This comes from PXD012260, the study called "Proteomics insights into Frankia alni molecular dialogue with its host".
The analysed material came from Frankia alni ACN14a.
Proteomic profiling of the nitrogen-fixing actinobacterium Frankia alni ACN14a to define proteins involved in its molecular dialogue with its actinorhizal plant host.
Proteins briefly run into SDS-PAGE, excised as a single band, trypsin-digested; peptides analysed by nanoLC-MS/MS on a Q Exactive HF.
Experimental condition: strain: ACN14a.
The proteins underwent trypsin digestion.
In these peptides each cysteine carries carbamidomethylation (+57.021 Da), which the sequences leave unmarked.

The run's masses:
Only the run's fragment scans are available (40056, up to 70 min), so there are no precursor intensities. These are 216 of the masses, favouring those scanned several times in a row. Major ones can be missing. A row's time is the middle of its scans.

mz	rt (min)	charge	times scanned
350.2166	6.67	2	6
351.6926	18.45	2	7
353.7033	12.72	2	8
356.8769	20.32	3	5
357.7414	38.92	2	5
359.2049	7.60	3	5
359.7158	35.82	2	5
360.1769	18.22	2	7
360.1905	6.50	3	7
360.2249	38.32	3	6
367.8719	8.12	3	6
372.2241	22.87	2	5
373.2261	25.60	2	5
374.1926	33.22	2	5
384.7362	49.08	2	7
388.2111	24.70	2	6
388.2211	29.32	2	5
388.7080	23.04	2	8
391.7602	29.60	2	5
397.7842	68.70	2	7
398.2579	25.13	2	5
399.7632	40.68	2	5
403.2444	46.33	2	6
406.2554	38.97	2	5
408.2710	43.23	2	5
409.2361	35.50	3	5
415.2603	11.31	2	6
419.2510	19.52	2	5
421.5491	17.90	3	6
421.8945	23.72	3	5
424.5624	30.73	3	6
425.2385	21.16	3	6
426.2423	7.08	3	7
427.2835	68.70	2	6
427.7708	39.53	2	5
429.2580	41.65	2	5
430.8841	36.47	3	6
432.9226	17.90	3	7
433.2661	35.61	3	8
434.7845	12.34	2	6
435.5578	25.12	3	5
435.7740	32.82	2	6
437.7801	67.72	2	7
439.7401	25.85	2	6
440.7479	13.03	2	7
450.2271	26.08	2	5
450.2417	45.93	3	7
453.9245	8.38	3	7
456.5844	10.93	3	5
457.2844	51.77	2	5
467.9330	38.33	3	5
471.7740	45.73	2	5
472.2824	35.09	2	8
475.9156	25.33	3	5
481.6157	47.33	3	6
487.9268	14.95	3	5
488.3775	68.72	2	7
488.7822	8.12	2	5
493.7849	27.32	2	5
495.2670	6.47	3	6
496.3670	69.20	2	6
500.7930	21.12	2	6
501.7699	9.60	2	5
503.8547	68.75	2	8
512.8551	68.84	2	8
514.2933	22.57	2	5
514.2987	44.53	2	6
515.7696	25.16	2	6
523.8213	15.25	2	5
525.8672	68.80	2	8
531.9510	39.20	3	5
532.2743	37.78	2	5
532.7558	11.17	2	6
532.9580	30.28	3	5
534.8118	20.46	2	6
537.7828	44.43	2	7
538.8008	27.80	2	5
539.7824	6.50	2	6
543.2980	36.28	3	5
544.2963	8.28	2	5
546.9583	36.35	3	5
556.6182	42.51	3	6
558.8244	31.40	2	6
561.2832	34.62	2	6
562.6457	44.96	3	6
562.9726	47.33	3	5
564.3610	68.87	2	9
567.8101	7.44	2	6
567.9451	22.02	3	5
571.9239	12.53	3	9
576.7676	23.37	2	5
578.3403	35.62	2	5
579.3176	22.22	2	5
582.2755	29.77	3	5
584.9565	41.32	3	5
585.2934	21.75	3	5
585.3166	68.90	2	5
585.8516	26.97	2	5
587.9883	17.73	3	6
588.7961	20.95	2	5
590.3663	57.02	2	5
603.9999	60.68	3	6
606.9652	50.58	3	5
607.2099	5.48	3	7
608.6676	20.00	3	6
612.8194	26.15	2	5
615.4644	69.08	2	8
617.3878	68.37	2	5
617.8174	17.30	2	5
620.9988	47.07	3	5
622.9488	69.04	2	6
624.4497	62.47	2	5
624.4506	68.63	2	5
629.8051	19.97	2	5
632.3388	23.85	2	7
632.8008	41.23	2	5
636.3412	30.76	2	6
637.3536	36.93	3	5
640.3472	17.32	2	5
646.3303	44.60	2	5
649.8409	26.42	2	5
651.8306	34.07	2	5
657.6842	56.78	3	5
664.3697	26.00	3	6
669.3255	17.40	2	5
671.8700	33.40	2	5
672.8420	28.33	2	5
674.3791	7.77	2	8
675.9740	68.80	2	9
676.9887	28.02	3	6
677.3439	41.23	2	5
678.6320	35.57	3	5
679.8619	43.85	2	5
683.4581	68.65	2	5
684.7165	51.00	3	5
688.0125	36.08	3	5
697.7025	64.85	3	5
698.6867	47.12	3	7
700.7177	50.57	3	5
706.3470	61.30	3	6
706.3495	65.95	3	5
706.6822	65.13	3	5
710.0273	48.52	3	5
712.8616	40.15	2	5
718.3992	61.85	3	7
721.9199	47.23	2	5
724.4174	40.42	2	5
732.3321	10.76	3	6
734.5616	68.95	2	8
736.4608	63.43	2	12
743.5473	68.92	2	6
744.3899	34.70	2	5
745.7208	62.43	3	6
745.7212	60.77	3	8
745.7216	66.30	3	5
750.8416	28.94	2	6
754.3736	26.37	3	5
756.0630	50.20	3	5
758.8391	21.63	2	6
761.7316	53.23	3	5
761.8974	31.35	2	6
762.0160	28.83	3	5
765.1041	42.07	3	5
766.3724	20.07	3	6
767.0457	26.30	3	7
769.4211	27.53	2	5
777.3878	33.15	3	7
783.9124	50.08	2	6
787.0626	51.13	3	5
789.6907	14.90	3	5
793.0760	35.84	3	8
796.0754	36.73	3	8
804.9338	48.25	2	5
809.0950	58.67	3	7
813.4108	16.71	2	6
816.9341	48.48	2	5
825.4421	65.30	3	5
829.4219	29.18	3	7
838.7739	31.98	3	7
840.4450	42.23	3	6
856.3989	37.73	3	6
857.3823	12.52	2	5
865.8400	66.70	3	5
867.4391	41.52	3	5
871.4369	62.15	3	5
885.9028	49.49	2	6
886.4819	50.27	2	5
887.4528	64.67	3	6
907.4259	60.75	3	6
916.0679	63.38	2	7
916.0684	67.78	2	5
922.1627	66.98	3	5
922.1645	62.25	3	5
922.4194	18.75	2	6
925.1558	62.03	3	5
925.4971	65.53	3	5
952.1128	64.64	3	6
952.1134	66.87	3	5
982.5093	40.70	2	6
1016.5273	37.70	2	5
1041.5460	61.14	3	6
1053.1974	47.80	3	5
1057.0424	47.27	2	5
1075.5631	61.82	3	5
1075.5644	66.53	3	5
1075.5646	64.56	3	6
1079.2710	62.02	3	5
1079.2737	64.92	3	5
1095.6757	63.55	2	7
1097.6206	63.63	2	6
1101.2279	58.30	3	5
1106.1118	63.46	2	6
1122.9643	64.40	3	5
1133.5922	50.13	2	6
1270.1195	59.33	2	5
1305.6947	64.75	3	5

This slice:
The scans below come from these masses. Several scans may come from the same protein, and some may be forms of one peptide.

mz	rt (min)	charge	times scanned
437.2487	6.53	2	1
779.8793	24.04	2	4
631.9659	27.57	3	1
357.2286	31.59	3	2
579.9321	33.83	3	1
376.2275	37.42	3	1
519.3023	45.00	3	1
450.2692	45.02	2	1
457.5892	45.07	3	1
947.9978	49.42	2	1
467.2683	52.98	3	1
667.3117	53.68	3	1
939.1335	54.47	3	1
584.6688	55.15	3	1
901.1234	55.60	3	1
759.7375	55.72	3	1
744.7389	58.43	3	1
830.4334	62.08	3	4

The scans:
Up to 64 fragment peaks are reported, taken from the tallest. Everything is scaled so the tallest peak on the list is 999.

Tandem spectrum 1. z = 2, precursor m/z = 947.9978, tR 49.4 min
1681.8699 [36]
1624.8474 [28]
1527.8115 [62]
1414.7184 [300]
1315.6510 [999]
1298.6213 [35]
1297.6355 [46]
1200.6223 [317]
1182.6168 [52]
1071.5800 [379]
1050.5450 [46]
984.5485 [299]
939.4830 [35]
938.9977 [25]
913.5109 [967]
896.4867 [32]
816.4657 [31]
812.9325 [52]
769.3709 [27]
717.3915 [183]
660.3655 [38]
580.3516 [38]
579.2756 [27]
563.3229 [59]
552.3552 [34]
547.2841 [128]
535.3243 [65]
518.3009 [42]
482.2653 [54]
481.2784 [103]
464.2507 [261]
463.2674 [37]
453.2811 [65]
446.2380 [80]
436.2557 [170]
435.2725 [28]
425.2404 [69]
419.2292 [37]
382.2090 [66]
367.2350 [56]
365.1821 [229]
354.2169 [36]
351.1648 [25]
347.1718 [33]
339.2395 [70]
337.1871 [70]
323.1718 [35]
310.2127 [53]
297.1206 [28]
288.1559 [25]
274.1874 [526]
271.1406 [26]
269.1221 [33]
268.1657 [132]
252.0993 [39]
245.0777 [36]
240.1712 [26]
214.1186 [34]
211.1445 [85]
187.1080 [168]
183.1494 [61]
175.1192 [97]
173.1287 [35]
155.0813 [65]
Best candidate: VNGPLVDESAPVGLTGDVR - firm
Source protein: NAD-dependent epimerase/dehydratase domain-containing protein (FRAAL6652, Q0RBB1)
Peak assignments:
ion	m/z
GP internal	155.0813
y(1)+	175.1192
PL-CO internal	183.1494
PL internal	211.1445
b(2)+	214.1186
DE internal	245.0777
GPL internal	268.1657
b(3)+	271.1406
y(2)+	274.1874
PLV internal	310.2127
b(4)-NH3+	351.1648
GPLV internal	367.2350
NGPL internal	382.2090
PLVD internal	425.2404
y(4)+	446.2380
a(5)+	453.2811
b(5)-H2O+	463.2674
b(5)-NH3+	464.2507
b(5)+	481.2784
y(5)+	547.2841
a(6)+	552.3552
b(6)-NH3+	563.3229
b(6)+	580.3516
y(6)+	660.3655
y(7)+	717.3915
y(16)++	812.9325
y(8)+	816.4657
y(9)-NH3+	896.4867
y(9)+	913.5109
parent-H2O++	938.9977
parent-NH3++	939.4830
y(10)+	984.5485
y(11)+	1071.5800
y(12)-H2O+	1182.6168
y(12)+	1200.6223
y(13)-H2O+	1297.6355
y(13)-NH3+	1298.6213
y(13)+	1315.6510
y(14)+	1414.7184
y(15)+	1527.8115
y(16)+	1624.8474
y(17)+	1681.8699

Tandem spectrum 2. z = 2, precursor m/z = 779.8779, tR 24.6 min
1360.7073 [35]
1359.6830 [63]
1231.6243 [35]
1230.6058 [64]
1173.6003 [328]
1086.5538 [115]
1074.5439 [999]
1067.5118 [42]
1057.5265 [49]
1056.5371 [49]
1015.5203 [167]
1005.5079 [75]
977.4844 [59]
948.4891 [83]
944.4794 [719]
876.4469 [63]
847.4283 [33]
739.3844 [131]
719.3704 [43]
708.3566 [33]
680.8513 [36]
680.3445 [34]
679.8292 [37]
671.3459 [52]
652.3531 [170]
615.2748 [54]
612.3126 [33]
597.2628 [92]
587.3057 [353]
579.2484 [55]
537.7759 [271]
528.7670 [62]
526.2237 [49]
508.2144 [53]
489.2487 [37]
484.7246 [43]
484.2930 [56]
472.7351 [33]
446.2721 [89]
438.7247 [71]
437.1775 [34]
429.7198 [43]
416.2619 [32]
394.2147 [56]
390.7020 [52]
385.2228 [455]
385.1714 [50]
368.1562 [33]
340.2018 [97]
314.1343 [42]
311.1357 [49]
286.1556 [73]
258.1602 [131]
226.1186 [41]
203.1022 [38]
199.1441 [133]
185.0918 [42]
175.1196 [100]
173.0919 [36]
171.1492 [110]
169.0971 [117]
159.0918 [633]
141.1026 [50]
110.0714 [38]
Best candidate: SGPSGSAAPGASADSLAR - firm
Source protein: High-affinity branched-chain amino acid transport protein (ABC superfamily, membrane) (braE, Q0RSR0)
Peak assignments:
ion	m/z
y(1)+	175.1196
APG internal	226.1186
b(4)-H2O+	311.1357
b(5)-H2O+	368.1562
y(4)+	446.2721
b(7)-H2O+	526.2237
y(13)++	587.3057
b(8)-H2O+	597.2628
b(8)+	615.2748
y(7)+	719.3704
y(9)+	847.4283
y(10)+	944.4794
y(11)+	1015.5203
y(12)+	1086.5538
y(13)+	1173.6003
y(14)+	1230.6058
Probable co-eluting peptide: VVWVPTHSPGSHVR, 2+, precursor 779.42. Ions: b(2)+ 199.1441, b(3)+ 385.2228, b(4)+ 484.2930, y(6)+ 652.3531, y(7)+ 739.3844, y(8)+ 876.4469, y(10)+ 1074.5439

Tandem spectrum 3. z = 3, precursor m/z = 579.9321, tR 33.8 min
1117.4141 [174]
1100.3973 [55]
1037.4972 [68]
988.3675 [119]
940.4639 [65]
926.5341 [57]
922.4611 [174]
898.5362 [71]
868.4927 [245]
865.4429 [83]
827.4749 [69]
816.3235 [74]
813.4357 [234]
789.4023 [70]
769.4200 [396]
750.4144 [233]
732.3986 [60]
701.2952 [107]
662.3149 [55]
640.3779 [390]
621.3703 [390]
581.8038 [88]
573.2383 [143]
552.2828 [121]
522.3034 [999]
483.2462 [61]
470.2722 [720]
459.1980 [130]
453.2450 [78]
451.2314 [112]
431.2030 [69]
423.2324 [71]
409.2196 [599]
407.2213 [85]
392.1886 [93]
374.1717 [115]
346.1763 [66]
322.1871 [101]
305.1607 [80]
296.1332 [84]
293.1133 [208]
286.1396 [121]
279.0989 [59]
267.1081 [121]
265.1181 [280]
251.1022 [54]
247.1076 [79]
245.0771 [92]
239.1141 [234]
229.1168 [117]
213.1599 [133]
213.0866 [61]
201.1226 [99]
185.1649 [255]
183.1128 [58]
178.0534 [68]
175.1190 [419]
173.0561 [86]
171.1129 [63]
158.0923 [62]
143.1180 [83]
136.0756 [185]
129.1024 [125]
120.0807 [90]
Best candidate: THGYNQDGDEVISFR - firm
Source protein: Transcriptional regulator (FRAAL3417, Q0RK97)
Peak assignments:
ion	m/z
imm(F)	120.0807
imm(Y)	136.0756
y(1)-NH3+	158.0923
DG internal	173.0561
y(1)+	175.1190
IS-H2O internal	183.1128
VI-CO internal	185.1649
IS internal	201.1226
VI internal	213.1599
EV internal	229.1168
b(2)+	239.1141
DE internal	245.0771
b(3)+	296.1332
y(2)-NH3+	305.1607
y(2)+	322.1871
y(3)-NH3+	392.1886
y(3)+	409.2196
a(4)+	431.2030
b(4)+	459.1980
y(4)+	522.3034
b(5)+	573.2383
y(5)+	621.3703
b(6)+	701.2952
y(6)-H2O+	732.3986
y(6)+	750.4144
b(7)+	816.3235
y(7)+	865.4429
y(8)+	922.4611
b(9)+	988.3675
y(9)+	1037.4972
b(10)-NH3+	1100.3973
b(10)+	1117.4141
Probable co-eluting peptide: EYVEGLPPTR, 2+, precursor 580.80. Ions: b(2)+ 293.1133, y(4)+ 470.2722, y(6)+ 640.3779, y(7)+ 769.4200, y(8)+ 868.4927

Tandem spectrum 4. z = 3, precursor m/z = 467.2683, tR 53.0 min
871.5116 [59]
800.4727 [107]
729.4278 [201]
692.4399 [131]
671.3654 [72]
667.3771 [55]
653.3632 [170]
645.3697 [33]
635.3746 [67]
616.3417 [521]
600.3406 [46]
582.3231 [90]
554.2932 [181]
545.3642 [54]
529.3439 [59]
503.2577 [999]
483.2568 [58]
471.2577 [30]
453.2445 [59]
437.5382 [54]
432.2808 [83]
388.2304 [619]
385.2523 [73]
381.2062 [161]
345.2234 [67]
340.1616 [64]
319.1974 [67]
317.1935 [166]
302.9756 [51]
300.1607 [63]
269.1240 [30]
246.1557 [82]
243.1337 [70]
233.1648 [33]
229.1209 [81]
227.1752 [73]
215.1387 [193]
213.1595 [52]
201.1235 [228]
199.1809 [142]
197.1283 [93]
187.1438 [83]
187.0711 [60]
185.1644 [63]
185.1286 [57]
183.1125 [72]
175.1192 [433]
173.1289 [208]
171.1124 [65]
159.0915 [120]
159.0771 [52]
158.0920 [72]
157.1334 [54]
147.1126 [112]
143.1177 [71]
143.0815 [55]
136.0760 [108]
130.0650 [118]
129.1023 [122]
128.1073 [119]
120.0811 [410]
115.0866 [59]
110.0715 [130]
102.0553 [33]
Best candidate: VTLGGTAALLDAAAR - firm
Source protein: NAD-dependent epimerase/dehydratase domain-containing protein (FRAAL6652, Q0RBB1)
Peak assignments:
ion	m/z
AA-CO internal	115.0866
AA internal	143.0815
LG-CO internal	143.1177
AL-CO internal	157.1334
y(1)-NH3+	158.0920
GT internal	159.0771
LG internal	171.1124
a(2)+	173.1289
y(1)+	175.1192
b(2)-H2O+	183.1125
AL internal	185.1286
DA internal	187.0711
TL-CO internal	187.1438
TL-H2O internal	197.1283
LL-CO internal	199.1809
b(2)+	201.1235
TL internal	215.1387
LL internal	227.1752
y(2)+	246.1557
y(3)+	317.1935
y(4)+	388.2304
y(5)+	503.2577
b(7)-H2O+	582.3231
b(7)+	600.3406
y(6)+	616.3417
b(8)-H2O+	653.3632
b(8)+	671.3654
y(7)+	729.4278

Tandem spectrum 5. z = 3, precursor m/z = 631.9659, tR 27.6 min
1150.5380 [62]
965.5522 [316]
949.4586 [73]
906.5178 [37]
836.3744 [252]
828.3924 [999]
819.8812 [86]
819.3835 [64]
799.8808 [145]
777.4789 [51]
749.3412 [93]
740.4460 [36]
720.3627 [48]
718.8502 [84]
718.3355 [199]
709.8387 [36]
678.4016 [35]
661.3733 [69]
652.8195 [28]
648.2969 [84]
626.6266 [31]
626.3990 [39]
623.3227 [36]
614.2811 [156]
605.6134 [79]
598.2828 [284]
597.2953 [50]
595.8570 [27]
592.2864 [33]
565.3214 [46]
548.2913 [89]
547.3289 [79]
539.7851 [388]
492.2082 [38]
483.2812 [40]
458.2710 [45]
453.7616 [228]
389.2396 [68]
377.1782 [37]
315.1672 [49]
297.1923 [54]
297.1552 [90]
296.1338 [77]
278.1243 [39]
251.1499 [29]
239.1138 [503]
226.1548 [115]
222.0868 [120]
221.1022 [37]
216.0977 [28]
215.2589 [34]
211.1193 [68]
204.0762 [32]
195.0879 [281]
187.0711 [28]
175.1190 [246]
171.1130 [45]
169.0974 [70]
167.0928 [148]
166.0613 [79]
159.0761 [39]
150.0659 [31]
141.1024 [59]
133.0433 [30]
Against scan 3, this peptide measures about 156.10 Da heavier. Shared peaks include that scan's b(2)+, b(3)+ and y(1)+. Moved by the same mass: that scan's y(3)+ to 565.3214 (y(4)+ here), y(4)+ to 678.4016 (y(5)+ here), y(5)+ to 777.4789 (y(6)+ here), y(6)+ to 906.5178 (y(7)+ here).
Best candidate: THGYNQDGDEVISFRR - firm
Source protein: Transcriptional regulator (FRAAL3417, Q0RK97)
Peak assignments:
ion	m/z
HG-CO internal	167.0928
y(1)+	175.1190
HG internal	195.0879
a(2)+	211.1193
b(2)-H2O+	221.1022
b(2)+	239.1138
b(3)-H2O+	278.1243
b(3)+	296.1338
y(6)++	389.2396
y(7)++	453.7616
y(9)++	539.7851
y(4)-NH3+	548.2913
y(4)+	565.3214
y(10)++	597.2953
y(15)+++	598.2828
y(11)-NH3++	652.8195
y(5)-NH3+	661.3733
y(5)+	678.4016
y(12)-NH3++	709.8387
y(6)+	777.4789
y(13)++	799.8808
y(14)-H2O++	819.3835
y(14)-NH3++	819.8812
y(14)++	828.3924
y(7)+	906.5178
Probable co-eluting peptide: LGGSLSTGVDSDR, 2+, precursor 632.31. Ions: b(2)+ 171.1130, b(4)+ 315.1672, y(3)+ 377.1782, y(4)+ 492.2082, y(6)+ 648.2969, y(7)+ 749.3412, y(8)+ 836.3744, y(9)+ 949.4586, y(12)+ 1150.5380

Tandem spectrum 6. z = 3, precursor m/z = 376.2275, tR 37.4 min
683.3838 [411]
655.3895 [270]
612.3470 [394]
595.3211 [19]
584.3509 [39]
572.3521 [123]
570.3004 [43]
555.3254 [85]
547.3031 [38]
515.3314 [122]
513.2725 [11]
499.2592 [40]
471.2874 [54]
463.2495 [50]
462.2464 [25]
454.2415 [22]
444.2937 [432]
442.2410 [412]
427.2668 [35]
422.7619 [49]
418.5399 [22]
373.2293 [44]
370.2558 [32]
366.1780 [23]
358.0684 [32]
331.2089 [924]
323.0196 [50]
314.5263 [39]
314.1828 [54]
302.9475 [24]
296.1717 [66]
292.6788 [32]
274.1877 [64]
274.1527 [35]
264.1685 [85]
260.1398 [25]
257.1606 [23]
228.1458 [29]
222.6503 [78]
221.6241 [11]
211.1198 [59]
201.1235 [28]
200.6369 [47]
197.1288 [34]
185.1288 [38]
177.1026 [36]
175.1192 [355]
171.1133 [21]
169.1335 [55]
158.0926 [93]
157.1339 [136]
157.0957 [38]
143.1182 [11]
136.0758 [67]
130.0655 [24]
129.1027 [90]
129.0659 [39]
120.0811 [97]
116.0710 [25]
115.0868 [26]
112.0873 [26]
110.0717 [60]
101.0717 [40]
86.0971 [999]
Best candidate: ARVDLGALGVR - firm
Source protein: NAD-dependent epimerase/dehydratase domain-containing protein (FRAAL6652, Q0RBB1)
Peak assignments:
ion	m/z
imm(L/I)	86.0971
GA-CO internal	101.0717
imm(R-NH3)	112.0873
GA internal	129.0659
GV-CO internal	129.1027
LG-CO internal	143.1182
GV internal	157.0957
AL-CO internal	157.1339
y(1)-NH3+	158.0926
LG internal	171.1133
y(1)+	175.1192
AL internal	185.1288
b(2)-NH3+	211.1198
b(4)++	221.6241
y(4)++	222.6503
b(2)+	228.1458
y(2)-NH3+	257.1606
y(2)+	274.1877
y(3)-NH3+	314.1828
y(3)+	331.2089
y(4)-NH3+	427.2668
b(4)+	442.2410
y(4)+	444.2937
y(5)+	515.3314
b(5)+	555.3254
y(6)+	572.3521
a(6)+	584.3509
b(6)-NH3+	595.3211
b(6)+	612.3470
a(7)+	655.3895
b(7)+	683.3838

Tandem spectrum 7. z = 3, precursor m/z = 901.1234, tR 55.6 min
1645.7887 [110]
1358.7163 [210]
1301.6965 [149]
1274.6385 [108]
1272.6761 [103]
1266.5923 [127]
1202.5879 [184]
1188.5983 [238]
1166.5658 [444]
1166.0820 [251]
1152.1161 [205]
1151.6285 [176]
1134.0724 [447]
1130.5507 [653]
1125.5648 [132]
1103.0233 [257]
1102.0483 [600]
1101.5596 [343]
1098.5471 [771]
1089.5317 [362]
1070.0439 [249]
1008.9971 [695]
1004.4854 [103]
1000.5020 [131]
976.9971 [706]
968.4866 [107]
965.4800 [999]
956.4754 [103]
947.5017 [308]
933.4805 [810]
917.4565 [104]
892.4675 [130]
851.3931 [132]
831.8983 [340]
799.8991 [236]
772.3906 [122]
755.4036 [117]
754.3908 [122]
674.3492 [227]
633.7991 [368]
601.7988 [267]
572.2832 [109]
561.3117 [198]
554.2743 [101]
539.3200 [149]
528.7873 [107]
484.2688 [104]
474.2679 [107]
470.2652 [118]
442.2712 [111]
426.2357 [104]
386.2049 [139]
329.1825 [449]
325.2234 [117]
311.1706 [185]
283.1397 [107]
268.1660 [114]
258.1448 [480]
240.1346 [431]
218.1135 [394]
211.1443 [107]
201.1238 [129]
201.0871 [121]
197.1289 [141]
Best candidate: IGSLAGWSPAVPLADGM(+15.99)DRTESWLR - good
Source protein: NAD-dependent epimerase/dehydratase domain-containing protein (FRAAL6652, Q0RBB1)
Peak assignments:
ion	m/z
b(3)-H2O+	240.1346
b(3)+	258.1448
PAV internal	268.1660
GSLA internal	329.1825
b(5)+	442.2712
y(4)+	561.3117
y(10)-CH4SO++	601.7988
y(10)++	633.7991
b(8)-H2O+	754.3908
b(8)+	772.3906
y(14)-CH4SO++	799.8991
y(14)++	831.8983
y(17)-CH4SO++	933.4805
y(7)+	947.5017
y(17)-H2O++	956.4754
y(17)++	965.4800
y(18)-CH4SO++	976.9971
y(18)++	1008.9971
y(19)-CH4SO++	1070.0439
y(20)-CH4SO++	1098.5471
y(19)++	1102.0483
y(20)++	1130.5507
y(21)-CH4SO++	1134.0724
y(21)++	1166.0820
y(10)-CH4SO+	1202.5879
y(10)+	1266.5923
y(14)-NH3+	1645.7887

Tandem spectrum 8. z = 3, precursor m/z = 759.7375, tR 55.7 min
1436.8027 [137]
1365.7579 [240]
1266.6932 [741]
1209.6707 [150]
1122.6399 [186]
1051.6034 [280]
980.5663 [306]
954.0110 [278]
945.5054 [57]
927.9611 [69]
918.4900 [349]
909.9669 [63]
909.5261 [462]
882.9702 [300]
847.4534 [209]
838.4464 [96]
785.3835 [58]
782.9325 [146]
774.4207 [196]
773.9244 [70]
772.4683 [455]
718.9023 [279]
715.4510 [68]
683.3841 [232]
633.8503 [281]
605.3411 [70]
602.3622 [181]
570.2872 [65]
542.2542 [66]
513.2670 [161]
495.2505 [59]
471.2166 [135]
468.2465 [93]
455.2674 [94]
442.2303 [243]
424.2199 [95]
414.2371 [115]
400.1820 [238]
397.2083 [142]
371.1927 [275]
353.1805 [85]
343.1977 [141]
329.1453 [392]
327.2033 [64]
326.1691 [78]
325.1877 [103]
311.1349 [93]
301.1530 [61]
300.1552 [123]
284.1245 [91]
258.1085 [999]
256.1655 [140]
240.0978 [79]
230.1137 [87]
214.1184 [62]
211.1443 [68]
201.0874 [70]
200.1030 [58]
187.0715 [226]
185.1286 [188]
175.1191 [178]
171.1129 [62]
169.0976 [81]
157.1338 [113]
Best candidate: ADALAAAEQAVGSAAAHGLGATVVR - firm
Source protein: NAD-dependent epimerase/dehydratase domain-containing protein (FRAAL6652, Q0RBB1)
Peak assignments:
ion	m/z
AL-CO internal	157.1338
AV internal	171.1129
y(1)+	175.1191
AL internal	185.1286
b(2)+	187.0715
QA internal	200.1030
AE internal	201.0874
AAA internal	214.1184
a(3)+	230.1137
b(3)-H2O+	240.0978
ALA internal	256.1655
b(3)+	258.1085
DAL internal	300.1552
SAAA internal	301.1530
AEQ-H2O internal	311.1349
ALAA internal	327.2033
AEQ internal	329.1453
a(4)+	343.1977
b(4)-H2O+	353.1805
b(4)+	371.1927
AAEQ internal	400.1820
a(5)+	414.2371
b(5)-H2O+	424.2199
b(5)+	442.2303
y(9)++	455.2674
b(6)+	513.2670
y(6)+	602.3622
y(13)++	605.3411
y(14)++	633.8503
y(15)++	683.3841
y(7)+	715.4510
y(16)++	718.9023
y(8)+	772.4683
y(17)-H2O++	773.9244
y(17)-NH3++	774.4207
y(17)++	782.9325
y(18)-H2O++	838.4464
y(18)++	847.4534
y(19)++	882.9702
y(9)+	909.5261
y(20)++	918.4900
y(21)++	954.0110
y(10)+	980.5663
y(11)+	1051.6034
y(12)+	1122.6399
y(13)+	1209.6707
y(14)+	1266.6932
y(15)+	1365.7579
y(16)+	1436.8027

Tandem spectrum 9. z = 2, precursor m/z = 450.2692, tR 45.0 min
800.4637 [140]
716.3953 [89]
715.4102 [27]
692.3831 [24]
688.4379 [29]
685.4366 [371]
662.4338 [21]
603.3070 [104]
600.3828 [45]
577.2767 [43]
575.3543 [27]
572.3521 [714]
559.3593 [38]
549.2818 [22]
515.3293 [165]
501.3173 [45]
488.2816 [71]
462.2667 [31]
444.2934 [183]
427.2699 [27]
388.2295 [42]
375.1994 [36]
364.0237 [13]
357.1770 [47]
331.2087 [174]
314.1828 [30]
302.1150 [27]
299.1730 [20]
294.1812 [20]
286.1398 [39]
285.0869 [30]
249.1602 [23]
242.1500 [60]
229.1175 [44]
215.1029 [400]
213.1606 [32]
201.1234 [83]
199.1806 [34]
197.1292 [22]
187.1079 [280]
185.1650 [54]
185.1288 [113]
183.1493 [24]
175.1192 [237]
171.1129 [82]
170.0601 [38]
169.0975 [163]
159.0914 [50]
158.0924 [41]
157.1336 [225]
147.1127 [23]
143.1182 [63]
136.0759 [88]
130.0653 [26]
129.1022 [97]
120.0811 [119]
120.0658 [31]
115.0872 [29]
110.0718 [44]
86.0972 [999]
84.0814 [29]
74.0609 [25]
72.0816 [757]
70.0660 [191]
Relative to scan 6, this peptide measures about 227.14 Da lighter. Recurring here: scan 6's y(1)+, y(3)+, y(4)+, y(5)+ and y(6)+. Moved by the same mass: scan 6's b(4)+ to 215.1029 (b(2)+ here).
Best candidate: VDLGALGVR - firm
Source protein: NAD-dependent epimerase/dehydratase domain-containing protein (FRAAL6652, Q0RBB1)
Peak assignments:
ion	m/z
imm(V)	72.0816
imm(L/I)	86.0972
LG-CO internal	143.1182
y(1)-NH3+	158.0924
LG internal	171.1129
y(1)+	175.1192
a(2)+	187.1079
DL-CO internal	201.1234
b(2)+	215.1029
DL internal	229.1175
LGA internal	242.1500
DLG internal	286.1398
GALG internal	299.1730
y(3)-NH3+	314.1828
y(3)+	331.2087
DLGA internal	357.1770
y(4)-NH3+	427.2699
y(4)+	444.2934
y(5)+	515.3293
y(6)+	572.3521
y(7)+	685.4366
y(8)+	800.4637
Probable co-eluting peptide: ALLDLAER, 2+, precursor 450.76. Ions: b(2)+ 185.1288, y(3)+ 375.1994, y(4)+ 488.2816, y(5)+ 603.3070, y(6)+ 716.3953

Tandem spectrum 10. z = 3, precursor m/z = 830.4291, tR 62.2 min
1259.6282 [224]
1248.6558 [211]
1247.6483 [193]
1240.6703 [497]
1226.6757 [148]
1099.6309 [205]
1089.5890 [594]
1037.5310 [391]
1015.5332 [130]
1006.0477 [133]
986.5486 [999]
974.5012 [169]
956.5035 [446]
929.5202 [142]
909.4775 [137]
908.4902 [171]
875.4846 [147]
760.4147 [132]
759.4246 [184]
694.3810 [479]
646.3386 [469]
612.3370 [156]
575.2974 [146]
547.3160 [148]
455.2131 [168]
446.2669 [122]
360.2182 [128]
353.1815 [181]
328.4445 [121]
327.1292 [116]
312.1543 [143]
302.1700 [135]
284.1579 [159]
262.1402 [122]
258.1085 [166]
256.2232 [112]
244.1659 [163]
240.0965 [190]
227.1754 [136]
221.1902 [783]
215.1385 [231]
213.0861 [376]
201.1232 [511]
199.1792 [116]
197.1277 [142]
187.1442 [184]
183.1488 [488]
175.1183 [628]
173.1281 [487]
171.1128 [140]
Best candidate: no peptide assigned

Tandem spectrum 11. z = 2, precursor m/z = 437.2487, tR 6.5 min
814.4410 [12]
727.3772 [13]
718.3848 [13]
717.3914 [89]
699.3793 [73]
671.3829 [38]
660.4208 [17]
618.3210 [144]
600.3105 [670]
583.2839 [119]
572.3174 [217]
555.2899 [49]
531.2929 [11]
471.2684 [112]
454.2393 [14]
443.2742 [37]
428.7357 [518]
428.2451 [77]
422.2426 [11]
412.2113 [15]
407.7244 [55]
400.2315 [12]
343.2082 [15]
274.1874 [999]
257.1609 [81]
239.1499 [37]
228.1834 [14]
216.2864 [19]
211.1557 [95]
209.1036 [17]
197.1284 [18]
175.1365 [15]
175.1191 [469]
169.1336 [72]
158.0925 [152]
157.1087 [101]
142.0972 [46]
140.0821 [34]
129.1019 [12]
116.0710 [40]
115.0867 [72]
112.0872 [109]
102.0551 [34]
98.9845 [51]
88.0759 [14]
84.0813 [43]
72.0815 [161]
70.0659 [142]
Best candidate: RVSGAEVR - firm
Source protein: NAD-dependent epimerase/dehydratase domain-containing protein (FRAAL6652, Q0RBB1)
Peak assignments:
ion	m/z
imm(V)	72.0815
imm(E)	102.0551
imm(R-NH3)	112.0872
y(1)-H2O+	157.1087
y(1)-NH3+	158.0925
y(1)+	175.1191
a(2)+	228.1834
b(2)-NH3+	239.1499
y(2)-NH3+	257.1609
y(2)+	274.1874
b(3)+	343.2082
b(4)+	400.2315
parent-H2O++	428.2451
parent-NH3++	428.7357
a(5)+	443.2742
b(5)-NH3+	454.2393
b(5)+	471.2684
y(5)+	531.2929
a(6)+	572.3174
b(6)-NH3+	583.2839
b(6)+	600.3105
y(6)+	618.3210
a(7)+	671.3829
b(7)+	699.3793
y(7)+	717.3914

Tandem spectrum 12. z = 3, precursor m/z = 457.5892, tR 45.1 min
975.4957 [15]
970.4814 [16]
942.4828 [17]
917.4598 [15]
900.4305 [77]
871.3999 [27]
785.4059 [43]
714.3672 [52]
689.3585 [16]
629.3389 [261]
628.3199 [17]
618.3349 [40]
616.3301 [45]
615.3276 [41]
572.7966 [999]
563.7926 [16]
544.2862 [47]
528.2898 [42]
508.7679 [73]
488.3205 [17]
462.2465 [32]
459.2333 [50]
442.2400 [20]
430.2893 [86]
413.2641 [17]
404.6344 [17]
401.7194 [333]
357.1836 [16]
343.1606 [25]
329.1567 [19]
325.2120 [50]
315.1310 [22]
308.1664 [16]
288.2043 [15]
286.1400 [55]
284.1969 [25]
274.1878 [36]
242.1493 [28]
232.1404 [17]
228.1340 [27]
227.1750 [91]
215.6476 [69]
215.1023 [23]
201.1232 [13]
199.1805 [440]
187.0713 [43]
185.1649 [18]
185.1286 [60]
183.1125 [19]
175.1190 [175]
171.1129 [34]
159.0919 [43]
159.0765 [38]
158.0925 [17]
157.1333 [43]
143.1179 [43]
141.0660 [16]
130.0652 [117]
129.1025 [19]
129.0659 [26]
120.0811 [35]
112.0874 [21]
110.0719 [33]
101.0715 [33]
Best candidate: LLGAVDAWDRVR - firm
Source protein: NAD-dependent epimerase/dehydratase domain-containing protein (FRAAL6652, Q0RBB1)
Peak assignments:
ion	m/z
GA-CO internal	101.0715
imm(R-NH3)	112.0874
GA internal	129.0659
LG-CO internal	143.1179
y(1)-NH3+	158.0925
DA-CO internal	159.0765
imm(W)	159.0919
LG internal	171.1129
y(1)+	175.1190
DA internal	187.0713
a(2)+	199.1805
VD internal	215.1023
y(3)++	215.6476
b(2)+	227.1750
GAV internal	228.1340
LGA internal	242.1493
y(2)+	274.1878
b(3)+	284.1969
AVD internal	286.1400
GAVD internal	343.1606
y(6)++	401.7194
y(3)-NH3+	413.2641
y(3)+	430.2893
y(7)++	459.2333
y(8)++	508.7679
y(4)-NH3+	528.2898
y(9)++	544.2862
y(10)-H2O++	563.7926
y(10)++	572.7966
y(11)++	629.3389
y(5)-NH3+	714.3672
y(6)-NH3+	785.4059
y(7)-NH3+	900.4305
y(7)+	917.4598

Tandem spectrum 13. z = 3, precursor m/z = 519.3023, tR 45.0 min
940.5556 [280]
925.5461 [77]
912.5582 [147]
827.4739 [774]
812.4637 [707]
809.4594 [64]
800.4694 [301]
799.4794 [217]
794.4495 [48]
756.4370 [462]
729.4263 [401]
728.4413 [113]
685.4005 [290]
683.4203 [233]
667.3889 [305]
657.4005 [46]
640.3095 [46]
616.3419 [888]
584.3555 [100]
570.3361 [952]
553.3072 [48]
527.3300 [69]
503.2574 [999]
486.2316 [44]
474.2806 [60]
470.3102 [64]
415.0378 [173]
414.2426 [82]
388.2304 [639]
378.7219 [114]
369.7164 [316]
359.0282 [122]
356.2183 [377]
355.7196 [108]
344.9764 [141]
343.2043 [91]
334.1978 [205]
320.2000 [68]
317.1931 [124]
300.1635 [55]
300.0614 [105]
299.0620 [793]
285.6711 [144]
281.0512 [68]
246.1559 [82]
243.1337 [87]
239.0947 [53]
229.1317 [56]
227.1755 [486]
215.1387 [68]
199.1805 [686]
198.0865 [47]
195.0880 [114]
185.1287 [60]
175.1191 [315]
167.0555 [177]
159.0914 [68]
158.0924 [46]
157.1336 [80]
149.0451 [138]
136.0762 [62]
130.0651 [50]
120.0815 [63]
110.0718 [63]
Against scan 4, the neutral mass is about 156.10 Da heavier. Recurring here: that scan's y(1)+, y(2)+, y(3)+, y(4)+, y(5)+, y(6)+ and y(7)+. Moved by the same mass: scan 4's b(7)+ to 756.4370 (b(8)+ here), b(8)+ to 827.4739 (b(9)+ here).
Best candidate: RVTLGGTAALLDAAAR - firm
Source protein: NAD-dependent epimerase/dehydratase domain-containing protein (FRAAL6652, Q0RBB1)
Peak assignments:
ion	m/z
AL-CO internal	157.1336
y(1)-NH3+	158.0924
y(1)+	175.1191
AL internal	185.1287
TL internal	215.1387
y(2)-NH3+	229.1317
y(2)+	246.1559
y(3)-NH3+	300.1635
y(3)+	317.1931
b(7)-H2O++	334.1978
b(7)++	343.2043
b(8)-H2O++	369.7164
b(8)++	378.7219
y(4)+	388.2304
b(9)++	414.2426
b(4)+	470.3102
y(5)-NH3+	486.2316
y(5)+	503.2574
b(5)+	527.3300
b(6)+	584.3555
y(6)+	616.3419
a(7)+	657.4005
b(7)-H2O+	667.3889
b(7)+	685.4005
a(8)+	728.4413
y(7)+	729.4263
b(8)+	756.4370
a(9)+	799.4794
y(8)+	800.4694
b(9)-H2O+	809.4594
b(9)+	827.4739
a(10)+	912.5582
b(10)+	940.5556
Probable co-eluting peptide: LLEIPQAVR, 2+, precursor 519.82. Ions: b(2)+ 227.1755, b(3)+ 356.2183, y(5)+ 570.3361, y(6)+ 683.4203, y(7)+ 812.4637, y(8)+ 925.5461

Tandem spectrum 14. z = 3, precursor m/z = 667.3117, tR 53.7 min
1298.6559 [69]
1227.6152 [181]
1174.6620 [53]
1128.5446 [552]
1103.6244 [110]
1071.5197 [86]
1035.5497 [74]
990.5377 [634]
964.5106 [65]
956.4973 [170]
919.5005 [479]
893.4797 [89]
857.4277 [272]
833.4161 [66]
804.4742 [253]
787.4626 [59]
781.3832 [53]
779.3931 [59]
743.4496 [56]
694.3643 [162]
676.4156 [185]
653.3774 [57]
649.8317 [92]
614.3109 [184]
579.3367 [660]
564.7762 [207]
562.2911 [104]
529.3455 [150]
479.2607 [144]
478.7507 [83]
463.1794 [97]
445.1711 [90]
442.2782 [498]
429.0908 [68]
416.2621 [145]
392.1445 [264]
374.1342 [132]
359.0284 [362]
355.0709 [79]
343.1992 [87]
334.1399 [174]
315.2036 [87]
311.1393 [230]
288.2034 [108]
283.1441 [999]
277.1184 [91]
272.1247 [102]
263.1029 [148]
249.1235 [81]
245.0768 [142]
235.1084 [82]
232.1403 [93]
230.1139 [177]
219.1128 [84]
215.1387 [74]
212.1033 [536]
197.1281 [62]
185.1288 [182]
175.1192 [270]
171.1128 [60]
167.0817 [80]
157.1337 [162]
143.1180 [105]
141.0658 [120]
Best candidate: YFEDFAVGDVYDHPLGR - firm
Source protein: Transcriptional regulator (FRAAL3417, Q0RK97)
Peak assignments:
ion	m/z
AV-CO internal	143.1180
AV internal	171.1128
y(1)+	175.1192
FA internal	219.1128
y(2)+	232.1403
DF-CO internal	235.1084
ED internal	245.0768
FE-CO internal	249.1235
DF internal	263.1029
VGD internal	272.1247
FE internal	277.1184
a(2)+	283.1441
b(2)+	311.1393
DFA internal	334.1399
FED-H2O internal	374.1342
FED internal	392.1445
y(4)+	442.2782
EDFA internal	463.1794
y(8)++	478.7507
y(10)++	564.7762
y(5)+	579.3367
y(11)++	614.3109
y(12)++	649.8317
y(6)+	694.3643
y(7)+	857.4277
y(8)+	956.4973
y(9)+	1071.5197
y(10)+	1128.5446
y(11)+	1227.6152
y(12)+	1298.6559

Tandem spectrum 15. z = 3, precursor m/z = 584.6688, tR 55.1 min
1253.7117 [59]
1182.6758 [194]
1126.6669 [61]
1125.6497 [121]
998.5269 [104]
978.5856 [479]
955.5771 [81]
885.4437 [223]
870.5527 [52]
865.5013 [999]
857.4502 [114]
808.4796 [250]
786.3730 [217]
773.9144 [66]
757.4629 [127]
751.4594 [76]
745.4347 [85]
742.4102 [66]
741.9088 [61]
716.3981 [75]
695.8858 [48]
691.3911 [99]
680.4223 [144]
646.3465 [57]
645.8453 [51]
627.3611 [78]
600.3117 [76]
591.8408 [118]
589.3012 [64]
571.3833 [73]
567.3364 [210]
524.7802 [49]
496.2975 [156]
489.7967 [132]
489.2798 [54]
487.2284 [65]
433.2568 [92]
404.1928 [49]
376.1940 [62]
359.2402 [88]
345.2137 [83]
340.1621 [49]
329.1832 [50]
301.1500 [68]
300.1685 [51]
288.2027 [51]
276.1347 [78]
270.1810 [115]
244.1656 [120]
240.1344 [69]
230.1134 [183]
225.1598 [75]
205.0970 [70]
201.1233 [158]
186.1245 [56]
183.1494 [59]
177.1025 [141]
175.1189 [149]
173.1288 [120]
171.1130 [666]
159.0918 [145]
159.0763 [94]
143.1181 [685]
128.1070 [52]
Best candidate: AVVTGAAGFLGGALAHALR - firm
Source protein: NAD-dependent epimerase/dehydratase domain-containing protein (FRAAL6652, Q0RBB1)
Peak assignments:
ion	m/z
a(2)+	143.1181
TG internal	159.0763
b(2)+	171.1130
VT-CO internal	173.1288
y(1)+	175.1189
GF-CO internal	177.1025
VT internal	201.1233
GF internal	205.0970
TGA internal	230.1134
b(3)+	270.1810
AGF internal	276.1347
y(2)+	288.2027
TGAA internal	301.1500
VTGA internal	329.1832
y(3)+	359.2402
y(9)++	433.2568
y(10)++	489.7967
y(4)+	496.2975
y(5)+	567.3364
y(12)++	591.8408
y(13)++	627.3611
y(6)+	680.4223
y(15)++	691.3911
y(16)++	741.9088
y(16)++ isotope	742.4102
y(7)+	751.4594
y(8)+	808.4796
y(9)+	865.5013
y(10)+	978.5856
y(11)+	1125.6497
y(12)+	1182.6758
y(13)+	1253.7117

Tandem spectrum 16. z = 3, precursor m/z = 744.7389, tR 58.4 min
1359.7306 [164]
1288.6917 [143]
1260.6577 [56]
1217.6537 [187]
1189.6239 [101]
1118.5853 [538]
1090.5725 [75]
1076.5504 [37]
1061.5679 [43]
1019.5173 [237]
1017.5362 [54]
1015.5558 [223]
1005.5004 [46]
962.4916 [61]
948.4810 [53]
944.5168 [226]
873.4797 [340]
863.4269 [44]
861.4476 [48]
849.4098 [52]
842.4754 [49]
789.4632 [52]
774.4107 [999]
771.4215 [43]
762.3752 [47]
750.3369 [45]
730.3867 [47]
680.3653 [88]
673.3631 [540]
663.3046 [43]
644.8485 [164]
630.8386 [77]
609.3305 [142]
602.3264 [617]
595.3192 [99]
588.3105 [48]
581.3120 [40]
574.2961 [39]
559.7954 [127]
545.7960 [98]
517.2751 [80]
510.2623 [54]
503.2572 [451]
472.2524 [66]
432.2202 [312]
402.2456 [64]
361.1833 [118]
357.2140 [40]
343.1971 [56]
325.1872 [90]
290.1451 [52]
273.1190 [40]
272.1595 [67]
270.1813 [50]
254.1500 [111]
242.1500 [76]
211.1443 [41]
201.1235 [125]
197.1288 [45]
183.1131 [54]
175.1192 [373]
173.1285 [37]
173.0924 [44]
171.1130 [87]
Best candidate: GVLSPVHVDDVVAAVTAVAAADR - firm
Source protein: NAD-dependent epimerase/dehydratase domain-containing protein (FRAAL6652, Q0RBB1)
Peak assignments:
ion	m/z
VA internal	171.1130
TA internal	173.0924
LS-CO internal	173.1285
y(1)+	175.1192
LS-H2O internal	183.1131
PV internal	197.1288
LS internal	201.1235
VAA internal	242.1500
AVT-H2O internal	254.1500
b(3)+	270.1813
AVT internal	272.1595
y(2)-NH3+	273.1190
y(2)+	290.1451
AAVT internal	343.1971
b(4)+	357.2140
y(3)+	361.1833
y(4)+	432.2202
y(5)+	503.2572
b(10)++	510.2623
b(11)++	559.7954
y(6)+	602.3264
b(12)++	609.3305
b(13)++	644.8485
y(7)+	673.3631
b(14)++	680.3653
b(16)-H2O++	771.4215
y(8)+	774.4107
b(8)+	789.4632
y(9)+	873.4797
y(10)+	944.5168
y(11)+	1015.5558
b(10)+	1019.5173
b(11)+	1118.5853
b(12)+	1217.6537
b(13)+	1288.6917
b(14)+	1359.7306

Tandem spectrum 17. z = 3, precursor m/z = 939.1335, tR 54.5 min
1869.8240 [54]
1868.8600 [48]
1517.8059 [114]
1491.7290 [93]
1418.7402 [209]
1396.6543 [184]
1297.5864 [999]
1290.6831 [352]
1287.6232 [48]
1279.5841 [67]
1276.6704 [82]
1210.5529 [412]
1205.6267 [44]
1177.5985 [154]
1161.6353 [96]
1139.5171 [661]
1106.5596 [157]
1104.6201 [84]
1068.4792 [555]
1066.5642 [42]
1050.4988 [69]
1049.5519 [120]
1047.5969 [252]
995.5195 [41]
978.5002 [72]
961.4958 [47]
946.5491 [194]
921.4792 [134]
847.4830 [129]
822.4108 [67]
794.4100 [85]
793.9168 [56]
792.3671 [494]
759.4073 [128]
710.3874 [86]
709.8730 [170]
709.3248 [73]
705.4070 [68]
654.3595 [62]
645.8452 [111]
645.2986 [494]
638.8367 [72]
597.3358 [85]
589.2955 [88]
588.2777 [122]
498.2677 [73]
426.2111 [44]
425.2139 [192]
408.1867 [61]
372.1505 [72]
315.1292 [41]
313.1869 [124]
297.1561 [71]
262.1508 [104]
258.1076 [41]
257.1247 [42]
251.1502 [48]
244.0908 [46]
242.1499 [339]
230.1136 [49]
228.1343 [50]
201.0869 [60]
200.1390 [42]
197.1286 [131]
Best candidate: AAVAGQVLHVTGGEQVSAAEFFGYYSR with an M+1 precursor - firm
Source protein: NAD-dependent epimerase/dehydratase domain-containing protein (FRAAL6652, Q0RBB1)
Peak assignments:
ion	m/z
QV-CO internal	200.1390
AE internal	201.0869
QV internal	228.1343
SAA internal	230.1136
b(3)+	242.1499
GGE internal	244.0908
LH internal	251.1502
AGQ internal	257.1247
EQ internal	258.1076
y(2)+	262.1508
b(4)+	313.1869
GEQ internal	315.1292
GGEQ internal	372.1505
y(3)-NH3+	408.1867
y(3)+	425.2139
b(6)+	498.2677
y(4)+	588.2777
b(7)+	597.3358
y(5)+	645.2986
b(14)++	645.8452
b(15)++	709.8730
b(16)++	759.4073
y(6)+	792.3671
b(17)-H2O++	793.9168
b(17)-NH3++	794.4100
b(9)+	847.4830
b(10)+	946.5491
b(11)+	1047.5969
y(8)+	1068.4792
b(12)+	1104.6201
y(9)+	1139.5171
b(13)+	1161.6353
y(10)+	1210.5529
y(11)-H2O+	1279.5841
b(14)+	1290.6831
y(11)+	1297.5864
y(12)+	1396.6543
b(15)+	1418.7402
b(16)+	1517.8059
y(17)+	1868.8600

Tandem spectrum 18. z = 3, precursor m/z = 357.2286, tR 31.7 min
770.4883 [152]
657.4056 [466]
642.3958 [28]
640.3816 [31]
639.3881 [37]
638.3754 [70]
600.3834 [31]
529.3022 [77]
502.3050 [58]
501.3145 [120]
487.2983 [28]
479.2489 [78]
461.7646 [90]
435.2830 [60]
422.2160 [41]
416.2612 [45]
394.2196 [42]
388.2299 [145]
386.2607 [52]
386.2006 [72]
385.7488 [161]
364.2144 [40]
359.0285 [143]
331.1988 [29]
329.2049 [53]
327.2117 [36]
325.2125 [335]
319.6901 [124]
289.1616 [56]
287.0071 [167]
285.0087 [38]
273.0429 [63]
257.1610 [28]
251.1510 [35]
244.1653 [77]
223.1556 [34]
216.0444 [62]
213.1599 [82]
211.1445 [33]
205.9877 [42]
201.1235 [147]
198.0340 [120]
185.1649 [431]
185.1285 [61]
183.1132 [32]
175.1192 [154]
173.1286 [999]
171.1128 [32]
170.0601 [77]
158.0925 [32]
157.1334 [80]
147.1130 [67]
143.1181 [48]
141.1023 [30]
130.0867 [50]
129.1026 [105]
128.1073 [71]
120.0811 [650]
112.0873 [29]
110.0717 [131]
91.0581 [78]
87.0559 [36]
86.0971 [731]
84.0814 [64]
Best candidate: SIVLGLRPSK - firm
Source protein: Transcriptional regulator (FRAAL3417, Q0RK97)
Peak assignments:
ion	m/z
imm(K-NH3)	84.0814
imm(L/I)	86.0971
imm(R-NH3)	112.0873
y(1)-H2O+	129.1026
y(1)-NH3+	130.0867
LG-CO internal	143.1181
y(1)+	147.1130
LG internal	171.1128
a(2)+	173.1286
b(2)-H2O+	183.1132
IV-CO internal	185.1649
b(2)+	201.1235
IV internal	213.1599
GLR internal	327.2117
y(6)++	329.2049
y(3)+	331.1988
y(7)++	385.7488
y(8)++	435.2830
y(4)+	487.2983
y(5)+	600.3834
y(6)-H2O+	639.3881
y(6)-NH3+	640.3816
y(6)+	657.4056
y(7)+	770.4883
Probable co-eluting peptide: FGGGLHIVGGR, 3+, precursor 357.20. Ions: y(1)+ 175.1192, y(3)+ 289.1616, y(4)+ 388.2299, y(5)+ 501.3145, y(6)+ 638.3754

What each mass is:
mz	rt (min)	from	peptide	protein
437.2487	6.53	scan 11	RVSGAEVR	NAD-dependent epimerase/dehydratase domain-containing protein (Q0RBB1)
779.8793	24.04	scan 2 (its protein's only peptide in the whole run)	SGPSGSAAPGASADSLAR	braE (rests on one peptide)
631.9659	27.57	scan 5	THGYNQDGDEVISFRR	Transcriptional regulator (Q0RK97)
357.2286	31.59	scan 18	SIVLGLRPSK	Transcriptional regulator (Q0RK97)
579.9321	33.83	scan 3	THGYNQDGDEVISFR	Transcriptional regulator (Q0RK97)
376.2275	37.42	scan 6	ARVDLGALGVR	NAD-dependent epimerase/dehydratase domain-containing protein (Q0RBB1)
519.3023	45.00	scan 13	RVTLGGTAALLDAAAR	NAD-dependent epimerase/dehydratase domain-containing protein (Q0RBB1)
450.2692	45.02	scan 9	VDLGALGVR	NAD-dependent epimerase/dehydratase domain-containing protein (Q0RBB1)
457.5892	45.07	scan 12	LLGAVDAWDRVR	NAD-dependent epimerase/dehydratase domain-containing protein (Q0RBB1)
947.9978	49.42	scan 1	VNGPLVDESAPVGLTGDVR	NAD-dependent epimerase/dehydratase domain-containing protein (Q0RBB1)
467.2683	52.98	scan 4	VTLGGTAALLDAAAR	NAD-dependent epimerase/dehydratase domain-containing protein (Q0RBB1)
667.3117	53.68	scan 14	YFEDFAVGDVYDHPLGR	Transcriptional regulator (Q0RK97)
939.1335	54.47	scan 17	AAVAGQVLHVTGGEQVSAAEFFGYYSR with an M+1 precursor	NAD-dependent epimerase/dehydratase domain-containing protein (Q0RBB1)
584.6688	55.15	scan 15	AVVTGAAGFLGGALAHALR	NAD-dependent epimerase/dehydratase domain-containing protein (Q0RBB1)
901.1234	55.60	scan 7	IGSLAGWSPAVPLADGM(+15.99)DRTESWLR	NAD-dependent epimerase/dehydratase domain-containing protein (Q0RBB1)
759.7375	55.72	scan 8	ADALAAAEQAVGSAAAHGLGATVVR	NAD-dependent epimerase/dehydratase domain-containing protein (Q0RBB1)
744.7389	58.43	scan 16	GVLSPVHVDDVVAAVTAVAAADR	NAD-dependent epimerase/dehydratase domain-containing protein (Q0RBB1)
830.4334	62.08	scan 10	unlabelled	-

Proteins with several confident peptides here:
- Scans 1, 4, 6, 7, 8, 9, 11, 12, 13, 15, 16 and 17: 12 peptides of NAD-dependent epimerase/dehydratase domain-containing protein (FRAAL6652, Q0RBB1). These scans cover residues 4-22, 87-110, 141-184, 217-266, 280-291, 378-388 and 401-425 of its 439 residues.
- Scans 3, 5, 14 and 18: 4 peptides of Transcriptional regulator (FRAAL3417, Q0RK97). These scans cover residues 51-67, 150-159 and 171-186 of its 212 residues.